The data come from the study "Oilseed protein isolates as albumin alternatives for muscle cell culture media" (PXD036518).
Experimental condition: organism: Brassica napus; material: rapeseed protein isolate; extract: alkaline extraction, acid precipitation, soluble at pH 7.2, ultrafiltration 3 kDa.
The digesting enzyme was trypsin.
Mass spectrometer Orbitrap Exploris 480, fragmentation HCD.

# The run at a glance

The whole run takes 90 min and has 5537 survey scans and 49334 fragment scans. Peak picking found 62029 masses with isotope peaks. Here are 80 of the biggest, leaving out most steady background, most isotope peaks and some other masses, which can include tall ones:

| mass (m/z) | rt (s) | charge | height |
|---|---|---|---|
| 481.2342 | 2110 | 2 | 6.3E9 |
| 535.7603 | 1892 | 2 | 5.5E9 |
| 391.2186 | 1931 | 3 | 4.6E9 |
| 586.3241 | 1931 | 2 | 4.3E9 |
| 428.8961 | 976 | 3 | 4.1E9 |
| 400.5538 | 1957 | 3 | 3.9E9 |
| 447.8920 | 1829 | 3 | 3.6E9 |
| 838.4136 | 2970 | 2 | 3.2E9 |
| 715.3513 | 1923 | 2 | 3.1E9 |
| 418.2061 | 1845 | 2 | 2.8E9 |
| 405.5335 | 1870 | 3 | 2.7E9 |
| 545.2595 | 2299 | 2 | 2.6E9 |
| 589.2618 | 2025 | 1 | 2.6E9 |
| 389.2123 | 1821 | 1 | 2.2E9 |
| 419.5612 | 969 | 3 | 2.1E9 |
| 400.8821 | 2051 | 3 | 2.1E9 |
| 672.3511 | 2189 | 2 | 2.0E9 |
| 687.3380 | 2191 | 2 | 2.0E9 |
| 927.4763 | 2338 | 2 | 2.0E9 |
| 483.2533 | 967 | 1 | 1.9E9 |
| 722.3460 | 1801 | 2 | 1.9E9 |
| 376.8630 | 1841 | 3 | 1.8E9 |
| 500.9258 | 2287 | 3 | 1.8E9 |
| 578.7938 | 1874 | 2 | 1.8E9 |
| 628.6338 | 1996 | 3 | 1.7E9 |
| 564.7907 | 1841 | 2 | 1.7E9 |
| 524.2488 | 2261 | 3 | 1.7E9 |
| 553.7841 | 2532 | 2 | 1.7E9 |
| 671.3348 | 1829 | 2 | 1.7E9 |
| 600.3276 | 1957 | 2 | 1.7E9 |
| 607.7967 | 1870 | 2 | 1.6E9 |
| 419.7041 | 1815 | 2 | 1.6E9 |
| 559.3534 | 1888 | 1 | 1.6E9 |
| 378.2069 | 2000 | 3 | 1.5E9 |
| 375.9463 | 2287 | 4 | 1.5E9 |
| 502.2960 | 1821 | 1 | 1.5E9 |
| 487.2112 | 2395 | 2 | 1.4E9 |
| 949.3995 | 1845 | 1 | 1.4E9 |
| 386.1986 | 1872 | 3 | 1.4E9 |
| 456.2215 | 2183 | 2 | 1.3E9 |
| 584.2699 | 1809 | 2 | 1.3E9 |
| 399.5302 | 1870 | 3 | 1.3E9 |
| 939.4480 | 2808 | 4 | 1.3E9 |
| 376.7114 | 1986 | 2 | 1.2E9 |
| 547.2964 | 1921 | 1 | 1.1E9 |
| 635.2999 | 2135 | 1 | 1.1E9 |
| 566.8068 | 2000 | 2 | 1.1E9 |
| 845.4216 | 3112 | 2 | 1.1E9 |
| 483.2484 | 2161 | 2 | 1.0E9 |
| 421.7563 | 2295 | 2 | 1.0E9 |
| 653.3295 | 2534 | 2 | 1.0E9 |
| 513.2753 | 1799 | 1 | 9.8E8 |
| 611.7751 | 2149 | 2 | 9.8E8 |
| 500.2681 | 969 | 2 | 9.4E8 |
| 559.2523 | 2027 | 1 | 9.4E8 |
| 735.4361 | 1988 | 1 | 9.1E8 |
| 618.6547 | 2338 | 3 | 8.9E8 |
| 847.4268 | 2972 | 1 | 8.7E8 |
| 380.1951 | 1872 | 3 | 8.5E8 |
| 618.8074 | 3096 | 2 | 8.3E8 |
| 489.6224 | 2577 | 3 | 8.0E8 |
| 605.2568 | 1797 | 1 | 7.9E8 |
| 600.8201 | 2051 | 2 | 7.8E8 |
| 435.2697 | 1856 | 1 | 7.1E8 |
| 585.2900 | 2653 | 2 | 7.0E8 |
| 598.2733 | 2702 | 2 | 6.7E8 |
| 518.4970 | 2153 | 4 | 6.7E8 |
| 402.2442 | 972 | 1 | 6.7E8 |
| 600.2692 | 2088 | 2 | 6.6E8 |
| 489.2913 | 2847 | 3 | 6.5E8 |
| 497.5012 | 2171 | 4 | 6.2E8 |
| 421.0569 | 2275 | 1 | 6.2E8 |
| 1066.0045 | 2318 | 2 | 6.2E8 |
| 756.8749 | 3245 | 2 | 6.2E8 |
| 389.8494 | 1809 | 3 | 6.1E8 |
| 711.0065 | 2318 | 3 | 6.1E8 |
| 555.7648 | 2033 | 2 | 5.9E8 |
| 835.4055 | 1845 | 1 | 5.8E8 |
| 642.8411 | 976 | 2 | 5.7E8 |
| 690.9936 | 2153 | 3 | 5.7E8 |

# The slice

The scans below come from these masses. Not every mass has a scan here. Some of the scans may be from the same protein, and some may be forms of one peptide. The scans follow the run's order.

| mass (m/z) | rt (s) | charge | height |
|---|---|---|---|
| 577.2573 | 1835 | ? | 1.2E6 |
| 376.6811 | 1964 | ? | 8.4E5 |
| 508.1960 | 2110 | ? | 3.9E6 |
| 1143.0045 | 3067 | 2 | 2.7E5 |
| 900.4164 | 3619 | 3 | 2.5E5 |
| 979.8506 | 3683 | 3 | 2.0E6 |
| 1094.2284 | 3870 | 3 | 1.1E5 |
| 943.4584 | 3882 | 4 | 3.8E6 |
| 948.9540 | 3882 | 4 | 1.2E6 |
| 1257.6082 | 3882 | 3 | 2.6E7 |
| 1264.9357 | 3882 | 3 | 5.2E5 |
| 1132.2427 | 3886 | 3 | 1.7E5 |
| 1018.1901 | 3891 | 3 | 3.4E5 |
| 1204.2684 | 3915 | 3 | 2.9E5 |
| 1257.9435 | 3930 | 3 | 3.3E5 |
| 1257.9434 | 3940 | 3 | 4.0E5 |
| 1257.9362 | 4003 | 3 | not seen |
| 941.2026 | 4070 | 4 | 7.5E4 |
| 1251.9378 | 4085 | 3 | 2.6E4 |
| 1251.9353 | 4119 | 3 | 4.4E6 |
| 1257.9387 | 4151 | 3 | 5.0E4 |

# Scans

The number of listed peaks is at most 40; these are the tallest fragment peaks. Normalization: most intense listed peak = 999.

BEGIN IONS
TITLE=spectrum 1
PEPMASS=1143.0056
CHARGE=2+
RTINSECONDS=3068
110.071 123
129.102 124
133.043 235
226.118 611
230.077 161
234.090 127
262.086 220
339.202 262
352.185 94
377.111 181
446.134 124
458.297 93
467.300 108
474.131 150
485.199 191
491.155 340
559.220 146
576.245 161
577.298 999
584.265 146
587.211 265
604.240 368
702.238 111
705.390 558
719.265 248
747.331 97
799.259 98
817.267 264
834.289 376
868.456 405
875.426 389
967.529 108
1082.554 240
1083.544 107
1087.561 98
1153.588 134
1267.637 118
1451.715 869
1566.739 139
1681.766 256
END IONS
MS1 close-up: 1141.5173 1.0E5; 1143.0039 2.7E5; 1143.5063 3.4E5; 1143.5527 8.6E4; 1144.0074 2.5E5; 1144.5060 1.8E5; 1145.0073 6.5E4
Possible peptides:
  C(+57.02)TDNLDDPSNADVYKPQLGY [99%]
Source protein: Cruciferin (CRUA, P11090) (or a close relative)
Assignments:
- a1, 133.04
- int(PQ), 226.12
- int(DN), 230.08
- a2, 234.09
- b2, 262.09
- int(PQL), 339.20
- y3, 352.19
- b3, 377.11
- int(KPQL), 467.30
- b4-NH3, 474.13
- int(PSNAD), 485.20
- b4, 491.16
- a5, 576.25
- y5, 577.30
- int(PSNADV), 584.27
- b5-NH3, 587.21
- b5, 604.24
- b6-NH3, 702.24
- y6, 705.39
- b6, 719.27
- b7-NH3, 817.27
- b7, 834.29
- y7, 868.46
- y8, 967.53
- y9, 1082.55
- y10, 1153.59
- y11, 1267.64
- y13, 1451.72
- y14, 1566.74
- y15, 1681.77

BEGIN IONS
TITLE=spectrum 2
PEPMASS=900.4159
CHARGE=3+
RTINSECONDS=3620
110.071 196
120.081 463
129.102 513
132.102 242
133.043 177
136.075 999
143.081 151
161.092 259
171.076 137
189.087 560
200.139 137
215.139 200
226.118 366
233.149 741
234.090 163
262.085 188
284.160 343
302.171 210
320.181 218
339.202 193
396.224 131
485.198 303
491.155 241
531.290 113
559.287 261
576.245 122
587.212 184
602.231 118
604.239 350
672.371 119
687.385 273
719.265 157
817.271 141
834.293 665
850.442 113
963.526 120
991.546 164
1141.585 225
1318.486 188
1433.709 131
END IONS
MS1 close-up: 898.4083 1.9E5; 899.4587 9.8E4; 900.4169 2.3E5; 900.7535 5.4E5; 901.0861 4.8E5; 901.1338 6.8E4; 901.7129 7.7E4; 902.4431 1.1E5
Against scan 1, this peptide measures about 414.23 Da heavier. The peaks in common include scan 1's b2, b4, b5, b6 and b7. Shifted by that mass: scan 1's y5 to 991.55 (y9 here).
Possible peptides:
  C(+57.02)TDNLDDPSNADVYKPQLGYISTL [90%]
Source protein: Cruciferin (CRUA, P11090) (or a close relative)
Assignments:
- y1, 132.10
- a1, 133.04
- immonium Y, 136.08
- int(ST-CO), 161.09
- int(ST-H2O), 171.08
- int(ST), 189.09
- y2-H2O, 215.14
- int(PQ), 226.12
- y2, 233.15
- a2, 234.09
- b2, 262.09
- y3-H2O, 302.17
- y3, 320.18
- int(PQL), 339.20
- int(PQLG), 396.22
- int(PSNAD), 485.20
- b4, 491.16
- int(PQLGY), 559.29
- a5, 576.25
- b5-NH3, 587.21
- b5, 604.24
- int(PQLGYI), 672.37
- b6, 719.27
- b7-NH3, 817.27
- b7, 834.29
- y9, 991.55
- b12, 1318.49

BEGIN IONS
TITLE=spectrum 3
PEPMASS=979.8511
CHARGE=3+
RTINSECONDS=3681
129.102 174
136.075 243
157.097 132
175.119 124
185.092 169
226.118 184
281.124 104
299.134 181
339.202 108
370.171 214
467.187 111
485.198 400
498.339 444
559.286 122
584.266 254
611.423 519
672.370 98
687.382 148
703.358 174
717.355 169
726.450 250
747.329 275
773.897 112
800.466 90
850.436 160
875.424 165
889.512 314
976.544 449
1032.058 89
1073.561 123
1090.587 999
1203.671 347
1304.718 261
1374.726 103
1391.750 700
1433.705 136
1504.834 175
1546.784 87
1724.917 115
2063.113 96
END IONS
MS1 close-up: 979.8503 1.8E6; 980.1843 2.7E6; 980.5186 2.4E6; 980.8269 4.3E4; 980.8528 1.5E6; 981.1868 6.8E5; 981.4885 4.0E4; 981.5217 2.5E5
Possible peptides:
  PSNADVYKPQLGYISTLNSYDLPILR [99%]
Source protein: Cruciferin (CRUA, P11090) (or a close relative)
Assignments:
- immonium Y, 136.08
- a2, 157.10
- y1, 175.12
- b2, 185.09
- int(PQ), 226.12
- b3-H2O, 281.12
- b3, 299.13
- int(PQL), 339.20
- b4, 370.17
- b5-H2O, 467.19
- b5, 485.20
- y4, 498.34
- int(PQLGY), 559.29
- b6, 584.27
- y5, 611.42
- int(PQLGYI), 672.37
- b13++, 717.36
- y6, 726.45
- b7, 747.33
- b14++, 773.90
- b8, 875.42
- y7, 889.51
- y8, 976.54
- y18++, 1032.06
- y9-NH3, 1073.56
- y9, 1090.59
- y10, 1203.67
- y11, 1304.72
- y12-NH3, 1374.73
- y12, 1391.75
- b13, 1433.71
- y13, 1504.83
- b14, 1546.78
- y15, 1724.92
- y18, 2063.11

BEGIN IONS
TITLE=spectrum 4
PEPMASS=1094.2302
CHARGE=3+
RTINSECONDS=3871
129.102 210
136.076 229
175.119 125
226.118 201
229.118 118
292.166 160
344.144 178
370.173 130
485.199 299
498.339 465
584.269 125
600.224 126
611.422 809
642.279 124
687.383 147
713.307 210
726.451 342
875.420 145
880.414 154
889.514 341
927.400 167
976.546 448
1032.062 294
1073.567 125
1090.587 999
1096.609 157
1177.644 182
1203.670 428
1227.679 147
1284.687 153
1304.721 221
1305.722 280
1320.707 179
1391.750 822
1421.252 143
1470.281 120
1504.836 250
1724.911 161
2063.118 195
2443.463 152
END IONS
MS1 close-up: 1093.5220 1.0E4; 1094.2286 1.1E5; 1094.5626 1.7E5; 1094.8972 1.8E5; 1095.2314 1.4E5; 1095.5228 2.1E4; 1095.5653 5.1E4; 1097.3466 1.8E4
Relative to scan 3, the neutral mass is about 343.14 Da heavier. Recurring here: scan 3's y9, y10, y11, y12, y13, y15, y18 and y18++. Shifted by that mass: scan 3's b3 to 642.28 (b6 here), b4 to 713.31 (b7 here), b6 to 927.40 (b9 here).
Possible peptides:
  LDDPSNADVYKPQLGYISTLNSYDLPILR [99%]
Source protein: Cruciferin (CRUA, P11090) (or a close relative)
Assignments:
- immonium Y, 136.08
- y1, 175.12
- int(PQ), 226.12
- b2, 229.12
- int(YK), 292.17
- b3, 344.14
- int(PSNA), 370.17
- int(PSNAD), 485.20
- y4, 498.34
- int(PSNADV), 584.27
- y5, 611.42
- b6, 642.28
- b7, 713.31
- y6, 726.45
- b16-NH3++, 880.41
- y7, 889.51
- b9, 927.40
- y8, 976.55
- y18++, 1032.06
- y9-NH3, 1073.57
- y9, 1090.59
- y20++, 1177.64
- y10, 1203.67
- y22++, 1284.69
- y11, 1304.72
- y11 13C, 1305.72
- y12, 1391.75
- y13, 1504.84
- y15, 1724.91
- y18, 2063.12

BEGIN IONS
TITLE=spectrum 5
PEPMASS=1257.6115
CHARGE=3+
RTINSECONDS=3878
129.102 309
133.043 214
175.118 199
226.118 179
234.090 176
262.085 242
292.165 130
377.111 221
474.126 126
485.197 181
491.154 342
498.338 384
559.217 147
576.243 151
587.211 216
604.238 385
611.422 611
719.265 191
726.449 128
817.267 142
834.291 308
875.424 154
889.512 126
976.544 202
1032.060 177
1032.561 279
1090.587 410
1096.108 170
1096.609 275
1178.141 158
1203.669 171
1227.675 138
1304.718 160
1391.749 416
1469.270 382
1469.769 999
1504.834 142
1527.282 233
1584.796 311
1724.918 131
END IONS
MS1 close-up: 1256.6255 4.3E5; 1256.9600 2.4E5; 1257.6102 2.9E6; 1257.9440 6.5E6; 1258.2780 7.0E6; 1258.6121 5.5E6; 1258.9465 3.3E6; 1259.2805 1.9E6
Compared with scan 4, the neutral mass is about 490.14 Da heavier. The peaks in common include scan 4's y8, y9, y10, y11, y12, y13, y15 and y18++. Moved by the same mass: that scan's b2 to 719.27 (b6 here), b3 to 834.29 (b7 here).
Possible peptides:
  C(+57.02)TDNLDDPSNADVYKPQLGYISTLNSYDLPILR [99%]
Source protein: Cruciferin (CRUA, P11090) (or a close relative)
Assignments:
- a1, 133.04
- y1, 175.12
- int(PQ), 226.12
- a2, 234.09
- b2, 262.09
- int(YK), 292.17
- b3, 377.11
- b4-NH3, 474.13
- int(PSNAD), 485.20
- b4, 491.15
- y4, 498.34
- a5, 576.24
- b5-NH3, 587.21
- b5, 604.24
- y5, 611.42
- b6, 719.27
- y6, 726.45
- b7-NH3, 817.27
- b7, 834.29
- y7, 889.51
- y8, 976.54
- y18++, 1032.06
- y18++ 13C, 1032.56
- y9, 1090.59
- y19++, 1096.11
- y19++ 13C, 1096.61
- y10, 1203.67
- y11, 1304.72
- y12, 1391.75
- y26++, 1469.27
- y26++ 13C, 1469.77
- y13, 1504.83
- y15, 1724.92

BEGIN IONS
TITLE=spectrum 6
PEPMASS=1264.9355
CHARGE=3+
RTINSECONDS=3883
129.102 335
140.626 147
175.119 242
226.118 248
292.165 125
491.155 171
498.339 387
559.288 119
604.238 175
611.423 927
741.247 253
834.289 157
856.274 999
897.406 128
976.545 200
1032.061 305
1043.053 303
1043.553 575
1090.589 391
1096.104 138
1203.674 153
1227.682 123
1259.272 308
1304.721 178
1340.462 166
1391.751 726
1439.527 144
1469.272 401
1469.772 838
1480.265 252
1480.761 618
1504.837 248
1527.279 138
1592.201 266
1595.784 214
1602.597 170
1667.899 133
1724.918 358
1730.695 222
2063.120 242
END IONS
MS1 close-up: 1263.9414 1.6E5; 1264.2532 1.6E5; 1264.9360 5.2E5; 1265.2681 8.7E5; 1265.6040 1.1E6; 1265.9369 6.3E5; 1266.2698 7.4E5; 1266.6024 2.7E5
Relative to scan 5, the neutral mass is about 21.97 Da heavier. The peaks in common include scan 5's y9, y10, y11, y12, y13, y15, y18++ and y19++. Shifted by that mass, divided by the ion's charge: scan 5's y26++ to 1480.27.
Possible peptides:
  C(+57.02)TDNLDDPSNADVYKPQLGYISTLNSYDLPILR plus a sodium ion in place of a proton (+21.982 Da), site not determined [90%]
Source protein: Cruciferin (CRUA, P11090) (or a close relative)
Assignments:
- y1, 175.12
- int(PQ), 226.12
- int(YK), 292.17
- b4, 491.16
- y4, 498.34
- int(PQLGY), 559.29
- b5, 604.24
- y5, 611.42
- b7, 834.29
- y8, 976.55
- y18++, 1032.06
- y9, 1090.59
- y19++, 1096.10
- y10, 1203.67
- p-NH3+++, 1259.27
- y11, 1304.72
- b12, 1340.46
- y12, 1391.75
- b13, 1439.53
- y26++, 1480.27
- y26++ 13C, 1480.76
- y13, 1504.84
- b14, 1602.60
- y14, 1667.90
- y15, 1724.92
- b15, 1730.70
- y18, 2063.12

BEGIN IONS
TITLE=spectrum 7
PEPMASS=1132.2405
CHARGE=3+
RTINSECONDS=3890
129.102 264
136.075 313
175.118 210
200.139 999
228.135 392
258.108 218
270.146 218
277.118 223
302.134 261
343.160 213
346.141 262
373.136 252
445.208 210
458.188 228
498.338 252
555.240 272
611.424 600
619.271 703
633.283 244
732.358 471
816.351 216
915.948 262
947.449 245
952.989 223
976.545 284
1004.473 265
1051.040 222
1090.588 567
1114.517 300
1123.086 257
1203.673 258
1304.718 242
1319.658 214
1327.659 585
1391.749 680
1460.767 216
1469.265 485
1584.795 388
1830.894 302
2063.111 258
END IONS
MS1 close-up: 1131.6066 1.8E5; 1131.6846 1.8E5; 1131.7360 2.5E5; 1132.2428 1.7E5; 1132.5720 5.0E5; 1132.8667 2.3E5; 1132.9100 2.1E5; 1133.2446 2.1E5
Relative to scan 4, this peptide measures about 114.03 Da heavier. The peaks in common include that scan's y4, y5, y8, y9, y10, y11, y12 and y18.
Possible peptides:
  NLDDPSNADVYKPQLGYISTLNSYDLPILR [90%]
Source protein: Cruciferin (CRUA, P11090) (or a close relative)
Assignments:
- immonium Y, 136.08
- y1, 175.12
- a2, 200.14
- b2, 228.14
- b3, 343.16
- b4, 458.19
- y4, 498.34
- b5, 555.24
- y5, 611.42
- y8, 976.55
- y9, 1090.59
- y10, 1203.67
- y11, 1304.72
- y12, 1391.75
- y26-NH3++, 1460.77
- y26++, 1469.27
- y18, 2063.11

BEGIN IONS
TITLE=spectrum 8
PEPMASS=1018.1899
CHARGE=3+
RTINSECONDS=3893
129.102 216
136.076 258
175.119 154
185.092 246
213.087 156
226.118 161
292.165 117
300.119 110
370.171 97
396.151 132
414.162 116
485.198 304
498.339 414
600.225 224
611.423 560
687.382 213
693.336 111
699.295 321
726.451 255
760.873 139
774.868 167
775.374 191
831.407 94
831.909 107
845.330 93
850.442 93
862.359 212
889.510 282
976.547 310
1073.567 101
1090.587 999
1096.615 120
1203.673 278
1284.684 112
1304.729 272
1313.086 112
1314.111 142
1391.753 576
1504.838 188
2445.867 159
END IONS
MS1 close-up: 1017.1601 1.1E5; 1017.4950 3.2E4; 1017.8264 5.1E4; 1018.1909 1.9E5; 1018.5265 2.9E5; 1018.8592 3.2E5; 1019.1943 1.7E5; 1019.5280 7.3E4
Against scan 3, the neutral mass is about 115.02 Da heavier. The peaks in common include scan 3's y6, y7, y8, y9, y10, y11, y12 and y13. Moved by the same mass: scan 3's b3 to 414.16 (b4 here), b4 to 485.20 (b5 here), b5 to 600.23 (b6 here), b6 to 699.30 (b7 here), b7 to 862.36 (b8 here).
Possible peptides:
  DPSNADVYKPQLGYISTLNSYDLPILR [99%]
Source protein: Cruciferin (CRUA, P11090) (or a close relative)
Assignments:
- immonium Y, 136.08
- y1, 175.12
- a2, 185.09
- b2, 213.09
- int(PQ), 226.12
- int(YK), 292.17
- b3, 300.12
- int(PSNA), 370.17
- b4-H2O, 396.15
- b4, 414.16
- b5, 485.20
- y4, 498.34
- b6, 600.23
- y5, 611.42
- b13++, 693.34
- b7, 699.30
- y6, 726.45
- b14++, 774.87
- b14++ 13C, 775.37
- b15++, 831.41
- b15++ 13C, 831.91
- b8-NH3, 845.33
- b8, 862.36
- y7, 889.51
- y8, 976.55
- y9-NH3, 1073.57
- y9, 1090.59
- y10, 1203.67
- y22++, 1284.68
- y11, 1304.73
- y12, 1391.75
- y13, 1504.84

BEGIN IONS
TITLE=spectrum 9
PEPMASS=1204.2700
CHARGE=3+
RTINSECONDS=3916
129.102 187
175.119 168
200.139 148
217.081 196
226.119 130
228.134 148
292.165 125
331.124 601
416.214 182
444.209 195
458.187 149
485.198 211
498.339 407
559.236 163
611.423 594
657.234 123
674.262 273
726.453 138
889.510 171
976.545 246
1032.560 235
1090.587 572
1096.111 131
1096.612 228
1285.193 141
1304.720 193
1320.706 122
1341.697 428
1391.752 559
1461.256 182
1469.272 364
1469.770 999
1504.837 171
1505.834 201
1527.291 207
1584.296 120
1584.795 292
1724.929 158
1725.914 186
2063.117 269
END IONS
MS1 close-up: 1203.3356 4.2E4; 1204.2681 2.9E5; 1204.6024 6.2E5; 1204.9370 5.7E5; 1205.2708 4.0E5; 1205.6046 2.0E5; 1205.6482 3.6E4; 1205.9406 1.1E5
Against scan 5, this peptide measures about 160.02 Da lighter. The peaks in common include that scan's y8, y9, y11, y12, y13, y15, y19++ and y26++. Shifted by that mass: scan 5's b3 to 217.08 (b2 here), b4 to 331.12 (b3 here), b5 to 444.21 (b4 here), b6 to 559.24 (b5 here), b7 to 674.26 (b6 here).
Possible peptides:
  TDNLDDPSNADVYKPQLGYISTLNSYDLPILR [99%]
Source protein: Cruciferin (CRUA, P11090) (or a close relative)
Assignments:
- y1, 175.12
- int(NL-CO), 200.14
- b2, 217.08
- int(PQ), 226.12
- int(NL), 228.13
- int(YK), 292.17
- b3, 331.12
- a4, 416.21
- b4, 444.21
- int(DNLD), 458.19
- int(PSNAD), 485.20
- y4, 498.34
- b5, 559.24
- y5, 611.42
- b6-NH3, 657.23
- b6, 674.26
- y6, 726.45
- y7, 889.51
- y8, 976.55
- y9, 1090.59
- y19++, 1096.11
- y19++ 13C, 1096.61
- y11, 1304.72
- y12, 1391.75
- y26++, 1469.27
- y26++ 13C, 1469.77
- y13, 1504.84
- y13 13C, 1505.83
- y28++, 1584.30
- y28++ 13C, 1584.80
- y15, 1724.93
- y18, 2063.12

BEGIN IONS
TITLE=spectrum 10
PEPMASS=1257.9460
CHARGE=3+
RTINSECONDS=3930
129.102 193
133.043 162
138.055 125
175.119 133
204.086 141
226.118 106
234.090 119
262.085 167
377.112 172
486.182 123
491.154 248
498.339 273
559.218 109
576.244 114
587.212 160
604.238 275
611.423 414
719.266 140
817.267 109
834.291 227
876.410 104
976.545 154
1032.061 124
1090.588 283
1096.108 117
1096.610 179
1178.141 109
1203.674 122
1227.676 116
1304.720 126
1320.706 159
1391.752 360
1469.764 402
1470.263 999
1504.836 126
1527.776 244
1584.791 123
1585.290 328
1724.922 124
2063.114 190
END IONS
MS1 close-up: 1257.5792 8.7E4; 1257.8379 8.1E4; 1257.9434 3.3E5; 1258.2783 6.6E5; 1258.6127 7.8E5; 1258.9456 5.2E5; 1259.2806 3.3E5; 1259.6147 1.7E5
Possible peptides: no peptide assigned

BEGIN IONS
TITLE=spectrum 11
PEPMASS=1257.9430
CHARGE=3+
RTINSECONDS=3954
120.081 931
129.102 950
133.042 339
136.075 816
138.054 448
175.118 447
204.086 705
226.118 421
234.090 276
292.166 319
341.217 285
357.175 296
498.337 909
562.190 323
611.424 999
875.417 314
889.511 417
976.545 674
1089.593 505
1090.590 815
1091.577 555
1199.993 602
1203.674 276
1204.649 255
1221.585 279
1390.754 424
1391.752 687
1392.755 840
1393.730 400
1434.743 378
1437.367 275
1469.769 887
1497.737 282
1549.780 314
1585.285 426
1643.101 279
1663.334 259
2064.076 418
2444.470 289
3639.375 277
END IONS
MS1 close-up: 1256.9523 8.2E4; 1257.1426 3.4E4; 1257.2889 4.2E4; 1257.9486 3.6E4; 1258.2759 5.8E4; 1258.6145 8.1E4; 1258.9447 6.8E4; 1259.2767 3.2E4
Possible peptides:
  C(+57.02)TDNLDDPSNADVYKPQ(+0.98)LGYISTLNSYDLPILR [35%]
  C(+57.02)TDNLDDPSNADVYKPQLGYISTLNSYDLPILR via the M+1 peak [25%]
  C(+57.02)TDNLDDPSN(+0.98)ADVYKPQLGYISTLNSYDLPILR [20%]
  C(+57.02)TDNLDDPSNADVYKPQLGYISTLN(+0.98)SYDLPILR [5%]
Source protein: Cruciferin (CRUA, P11090) (or a close relative)
Assignments, taking the likeliest candidate:
- a1, 133.04
- immonium Y, 136.08
- y1, 175.12
- a2, 234.09
- int(YK), 292.17
- y4, 498.34
- y5, 611.42
- y7, 889.51
- y8, 976.55
- y9, 1090.59
- y10, 1203.67
- y12, 1391.75
- y12 13C, 1392.76
- y26++, 1469.77
- y18, 2064.08

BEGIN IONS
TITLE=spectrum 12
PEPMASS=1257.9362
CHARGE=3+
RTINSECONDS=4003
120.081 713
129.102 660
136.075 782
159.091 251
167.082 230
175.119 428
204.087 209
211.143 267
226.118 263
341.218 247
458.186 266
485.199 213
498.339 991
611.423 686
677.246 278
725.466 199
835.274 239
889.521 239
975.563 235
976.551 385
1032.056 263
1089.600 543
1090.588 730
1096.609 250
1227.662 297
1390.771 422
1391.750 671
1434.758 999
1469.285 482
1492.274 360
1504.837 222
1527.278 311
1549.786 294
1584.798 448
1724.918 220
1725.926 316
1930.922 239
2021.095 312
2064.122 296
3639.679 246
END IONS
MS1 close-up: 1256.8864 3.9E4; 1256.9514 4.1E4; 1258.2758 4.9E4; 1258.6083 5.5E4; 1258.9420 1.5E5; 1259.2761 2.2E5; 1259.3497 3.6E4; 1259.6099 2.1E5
Relative to scan 5, the neutral mass is about 0.97 Da heavier. Recurring here: that scan's y4, y5, y7, y8, y9, y12, y13 and y15. Shifted by that mass, divided by the ion's charge: that scan's y19++ to 1096.61.
Possible peptides:
  C(+57.02)TDNLDDPSNADVYKPQ(+0.98)LGYISTLNSYDLPILR [50%]
  C(+57.02)TDN(+0.98)LDDPSNADVYKPQLGYISTLNSYDLPILR [10%]
  C(+57.02)TDNLDDPSN(+0.98)ADVYKPQLGYISTLNSYDLPILR [5%]
The site of the modification is ambiguous.
Source protein: Cruciferin (CRUA, P11090) (or a close relative), if the peptide is right
Assignments, taking the likeliest candidate:
- immonium Y, 136.08
- y1, 175.12
- int(LP), 211.14
- int(DNLD), 458.19
- int(PSNAD), 485.20
- y4, 498.34
- y5, 611.42
- y7, 889.52
- y8, 976.55
- y9, 1090.59
- y19++, 1096.61
- y21++, 1227.66
- y12, 1391.75
- y13, 1504.84
- y27++, 1527.28
- y28++, 1584.80
- y15, 1724.92
- y15 13C, 1725.93
- y18, 2064.12

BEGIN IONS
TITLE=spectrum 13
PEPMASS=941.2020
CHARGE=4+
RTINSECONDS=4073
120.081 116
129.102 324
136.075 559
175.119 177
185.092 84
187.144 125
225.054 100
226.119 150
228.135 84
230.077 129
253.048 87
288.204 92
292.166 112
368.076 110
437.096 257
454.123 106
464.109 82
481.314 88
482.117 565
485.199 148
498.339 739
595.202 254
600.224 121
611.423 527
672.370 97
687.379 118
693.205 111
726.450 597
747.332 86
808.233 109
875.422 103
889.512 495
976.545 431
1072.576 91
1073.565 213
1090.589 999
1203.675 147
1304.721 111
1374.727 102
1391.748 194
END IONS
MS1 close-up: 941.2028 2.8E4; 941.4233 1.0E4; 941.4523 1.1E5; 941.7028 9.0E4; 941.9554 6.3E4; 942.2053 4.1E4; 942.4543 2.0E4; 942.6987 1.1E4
Possible peptides:
  C(+47.98)TDNLDDPSNADVYKPQLGYISTLNSYDLPILR [40%]
Source protein: Cruciferin (CRUA, P11090) (or a close relative), if the peptide is right
Assignments:
- immonium Y, 136.08
- y1, 175.12
- int(PS), 185.09
- a2, 225.05
- int(PQ), 226.12
- int(NL), 228.14
- int(DN), 230.08
- b2, 253.05
- y2, 288.20
- int(YK), 292.17
- b3, 368.08
- a4, 454.12
- b4-H2O, 464.11
- y4-NH3, 481.31
- b4, 482.12
- int(PSNAD), 485.20
- y4, 498.34
- b5, 595.20
- y5, 611.42
- int(PQLGYI), 672.37
- y12-H2O++, 687.38
- b6-NH3, 693.21
- y6, 726.45
- b7-NH3, 808.23
- y7, 889.51
- y8, 976.55
- y9-H2O, 1072.58
- y9-NH3, 1073.57
- y9, 1090.59
- y10, 1203.68
- y11, 1304.72
- y12-NH3, 1374.73
- y12, 1391.75

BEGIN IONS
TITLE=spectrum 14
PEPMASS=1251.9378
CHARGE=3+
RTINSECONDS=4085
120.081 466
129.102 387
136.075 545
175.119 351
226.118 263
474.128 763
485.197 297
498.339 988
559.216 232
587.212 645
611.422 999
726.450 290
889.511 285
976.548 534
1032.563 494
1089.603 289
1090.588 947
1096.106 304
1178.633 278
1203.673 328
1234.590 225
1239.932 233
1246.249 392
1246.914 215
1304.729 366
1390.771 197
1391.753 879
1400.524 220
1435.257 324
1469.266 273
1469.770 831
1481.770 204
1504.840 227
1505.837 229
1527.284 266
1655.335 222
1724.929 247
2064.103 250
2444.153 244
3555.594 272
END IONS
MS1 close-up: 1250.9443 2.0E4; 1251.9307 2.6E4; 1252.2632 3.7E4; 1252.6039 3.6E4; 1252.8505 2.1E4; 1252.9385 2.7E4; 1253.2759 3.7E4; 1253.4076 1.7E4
Compared with scan 5, the neutral mass is about 17.02 Da lighter. Recurring here: scan 5's y9, y10, y11, y12, y13, y15, y19++ and y26++. Moved by the same mass: scan 5's b4 to 474.13, b5 to 587.21.
Possible peptides:
  C(+39.99)TDNLDDPSNADVYKPQLGYISTLNSYDLPILR [70%]
Source protein: Cruciferin (CRUA, P11090) (or a close relative), if the peptide is right
Assignments:
- immonium Y, 136.08
- y1, 175.12
- int(PQ), 226.12
- b4, 474.13
- int(PSNAD), 485.20
- y4, 498.34
- a5, 559.22
- b5, 587.21
- y5, 611.42
- y6, 726.45
- y7, 889.51
- y8, 976.55
- y9, 1090.59
- y19++, 1096.11
- y10, 1203.67
- p-NH3+++, 1246.25
- y11, 1304.73
- y12, 1391.75
- b13, 1400.52
- y26++, 1469.27
- y26++ 13C, 1469.77
- y13, 1504.84
- y13 13C, 1505.84
- y15, 1724.93

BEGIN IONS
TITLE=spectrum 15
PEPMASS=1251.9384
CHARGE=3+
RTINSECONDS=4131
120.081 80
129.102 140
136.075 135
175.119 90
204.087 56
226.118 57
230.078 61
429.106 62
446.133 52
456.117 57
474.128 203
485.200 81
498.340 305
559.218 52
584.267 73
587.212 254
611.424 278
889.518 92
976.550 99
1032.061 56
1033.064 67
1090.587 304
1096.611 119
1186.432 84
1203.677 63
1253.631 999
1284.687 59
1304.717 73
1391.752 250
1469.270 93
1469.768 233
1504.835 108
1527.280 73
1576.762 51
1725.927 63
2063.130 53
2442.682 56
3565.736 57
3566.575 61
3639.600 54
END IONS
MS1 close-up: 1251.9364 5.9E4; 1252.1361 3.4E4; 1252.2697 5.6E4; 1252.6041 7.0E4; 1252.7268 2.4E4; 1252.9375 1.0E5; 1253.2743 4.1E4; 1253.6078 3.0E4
Possible peptides:
  C(+57.02)TDN(-17.03)LDDPSNADVYKPQLGYISTLNSYDLPILR [40%]
Source protein: Cruciferin (CRUA, P11090) (or a close relative), if the peptide is right
Assignments:
- immonium Y, 136.08
- y1, 175.12
- int(PQ), 226.12
- a4, 446.13
- b4-H2O, 456.12
- b4, 474.13
- int(PSNAD), 485.20
- y4, 498.34
- a5, 559.22
- int(PSNADV), 584.27
- b5, 587.21
- y5, 611.42
- y7, 889.52
- y8, 976.55
- y18++, 1032.06
- y9, 1090.59
- b11, 1186.43
- y10, 1203.68
- y22++, 1284.69
- y11, 1304.72
- y12, 1391.75
- y26++, 1469.27
- y26++ 13C, 1469.77
- y13, 1504.84
- y18, 2063.13

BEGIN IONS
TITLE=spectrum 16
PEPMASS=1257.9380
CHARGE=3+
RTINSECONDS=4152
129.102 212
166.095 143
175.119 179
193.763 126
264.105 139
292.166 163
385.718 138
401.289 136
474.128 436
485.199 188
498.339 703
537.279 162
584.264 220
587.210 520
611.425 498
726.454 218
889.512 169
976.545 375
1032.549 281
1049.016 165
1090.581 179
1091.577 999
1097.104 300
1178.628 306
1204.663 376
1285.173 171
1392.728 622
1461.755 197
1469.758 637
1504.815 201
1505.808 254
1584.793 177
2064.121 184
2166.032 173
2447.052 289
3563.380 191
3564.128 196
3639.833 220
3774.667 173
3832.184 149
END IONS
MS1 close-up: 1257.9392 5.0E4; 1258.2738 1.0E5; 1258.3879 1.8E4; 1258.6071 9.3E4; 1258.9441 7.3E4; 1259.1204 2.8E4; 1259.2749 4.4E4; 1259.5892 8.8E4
Against scan 5, the neutral mass is about 0.98 Da heavier. Shared peaks include scan 5's y1, y4, y5, y6, y7 and y8. Moved by the same mass, divided by the ion's charge: scan 5's y9 to 1091.58, y10 to 1204.66, y12 to 1392.73, y13 to 1505.81, y18++ to 1032.55.
Possible peptides:
  C(+57.02)TDNLDDPSNADVYKPQLGYISTLN(+0.98)SYDLPILR [90%]
Source protein: Cruciferin (CRUA, P11090) (or a close relative)
Assignments:
- y1, 175.12
- int(YK), 292.17
- y3, 401.29
- b4-NH3, 474.13
- int(PSNAD), 485.20
- y4, 498.34
- y9-H2O++, 537.28
- int(PSNADV), 584.26
- b5-NH3, 587.21
- y5, 611.43
- y6, 726.45
- y7, 889.51
- y8, 976.55
- y18++, 1032.55
- y9, 1091.58
- y10, 1204.66
- y22++, 1285.17
- y12, 1392.73
- y26++, 1469.76
- y13, 1505.81
- y28++, 1584.79
- y18, 2064.12

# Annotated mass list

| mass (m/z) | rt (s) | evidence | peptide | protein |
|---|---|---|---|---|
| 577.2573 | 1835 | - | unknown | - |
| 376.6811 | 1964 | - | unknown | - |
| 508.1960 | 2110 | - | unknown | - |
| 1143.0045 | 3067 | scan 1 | C(+57.02)TDNLDDPSNADVYKPQLGY | CRUA (or a close relative) |
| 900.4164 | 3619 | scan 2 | C(+57.02)TDNLDDPSNADVYKPQLGYISTL | CRUA (or a close relative) |
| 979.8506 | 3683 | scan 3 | PSNADVYKPQLGYISTLNSYDLPILR | CRUA (or a close relative) |
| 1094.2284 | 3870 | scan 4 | LDDPSNADVYKPQLGYISTLNSYDLPILR | CRUA (or a close relative) |
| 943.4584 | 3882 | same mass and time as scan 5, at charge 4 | C(+57.02)TDNLDDPSNADVYKPQLGYISTLNSYDLPILR | CRUA (or a close relative) |
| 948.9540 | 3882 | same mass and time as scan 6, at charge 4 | C(+57.02)TDNLDDPSNADVYKPQLGYISTLNSYDLPILR with a sodium ion in place of a proton (+21.982 Da); the site is not settled | CRUA (or a close relative) |
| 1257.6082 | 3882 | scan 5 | C(+57.02)TDNLDDPSNADVYKPQLGYISTLNSYDLPILR | CRUA (or a close relative) |
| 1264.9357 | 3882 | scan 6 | C(+57.02)TDNLDDPSNADVYKPQLGYISTLNSYDLPILR + a sodium ion in place of a proton (+21.982 Da) (site open) | CRUA (or a close relative) |
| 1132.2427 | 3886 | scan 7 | NLDDPSNADVYKPQLGYISTLNSYDLPILR | CRUA (or a close relative) |
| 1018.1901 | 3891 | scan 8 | DPSNADVYKPQLGYISTLNSYDLPILR | CRUA (or a close relative) |
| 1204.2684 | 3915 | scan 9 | TDNLDDPSNADVYKPQLGYISTLNSYDLPILR | CRUA (or a close relative) |
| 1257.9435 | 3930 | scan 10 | unknown | - |
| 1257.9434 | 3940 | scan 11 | C(+57.02)TDNLDDPSNADVYKPQ(+0.98)LGYISTLNSYDLPILR (modification uncertain) | CRUA (or a close relative) |
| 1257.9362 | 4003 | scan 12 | C(+57.02)TDNLDDPSNADVYKPQ(+0.98)LGYISTLNSYDLPILR (uncertain) | CRUA (or a close relative), if the peptide is right |
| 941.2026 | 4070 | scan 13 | C(+47.98)TDNLDDPSNADVYKPQLGYISTLNSYDLPILR (only a guess) | CRUA (or a close relative), if the peptide is right |
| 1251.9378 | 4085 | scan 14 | C(+39.99)TDNLDDPSNADVYKPQLGYISTLNSYDLPILR (uncertain) | CRUA (or a close relative), if the peptide is right |
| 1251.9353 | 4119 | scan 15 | C(+57.02)TDN(-17.03)LDDPSNADVYKPQLGYISTLNSYDLPILR (only a guess) | CRUA (or a close relative), if the peptide is right |
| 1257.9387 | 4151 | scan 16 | C(+57.02)TDNLDDPSNADVYKPQLGYISTLN(+0.98)SYDLPILR | CRUA (or a close relative) |

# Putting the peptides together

- Scans 1, 2, 3, 4, 5, 6, 7, 8, 9, 11 and 16: 8 peptides of Cruciferin (CRUA, P11090). These scans cover residues 309-341 of its 488 residues. Each could also come from a close relative. Scans 12, 13, 14 and 15 may belong here too.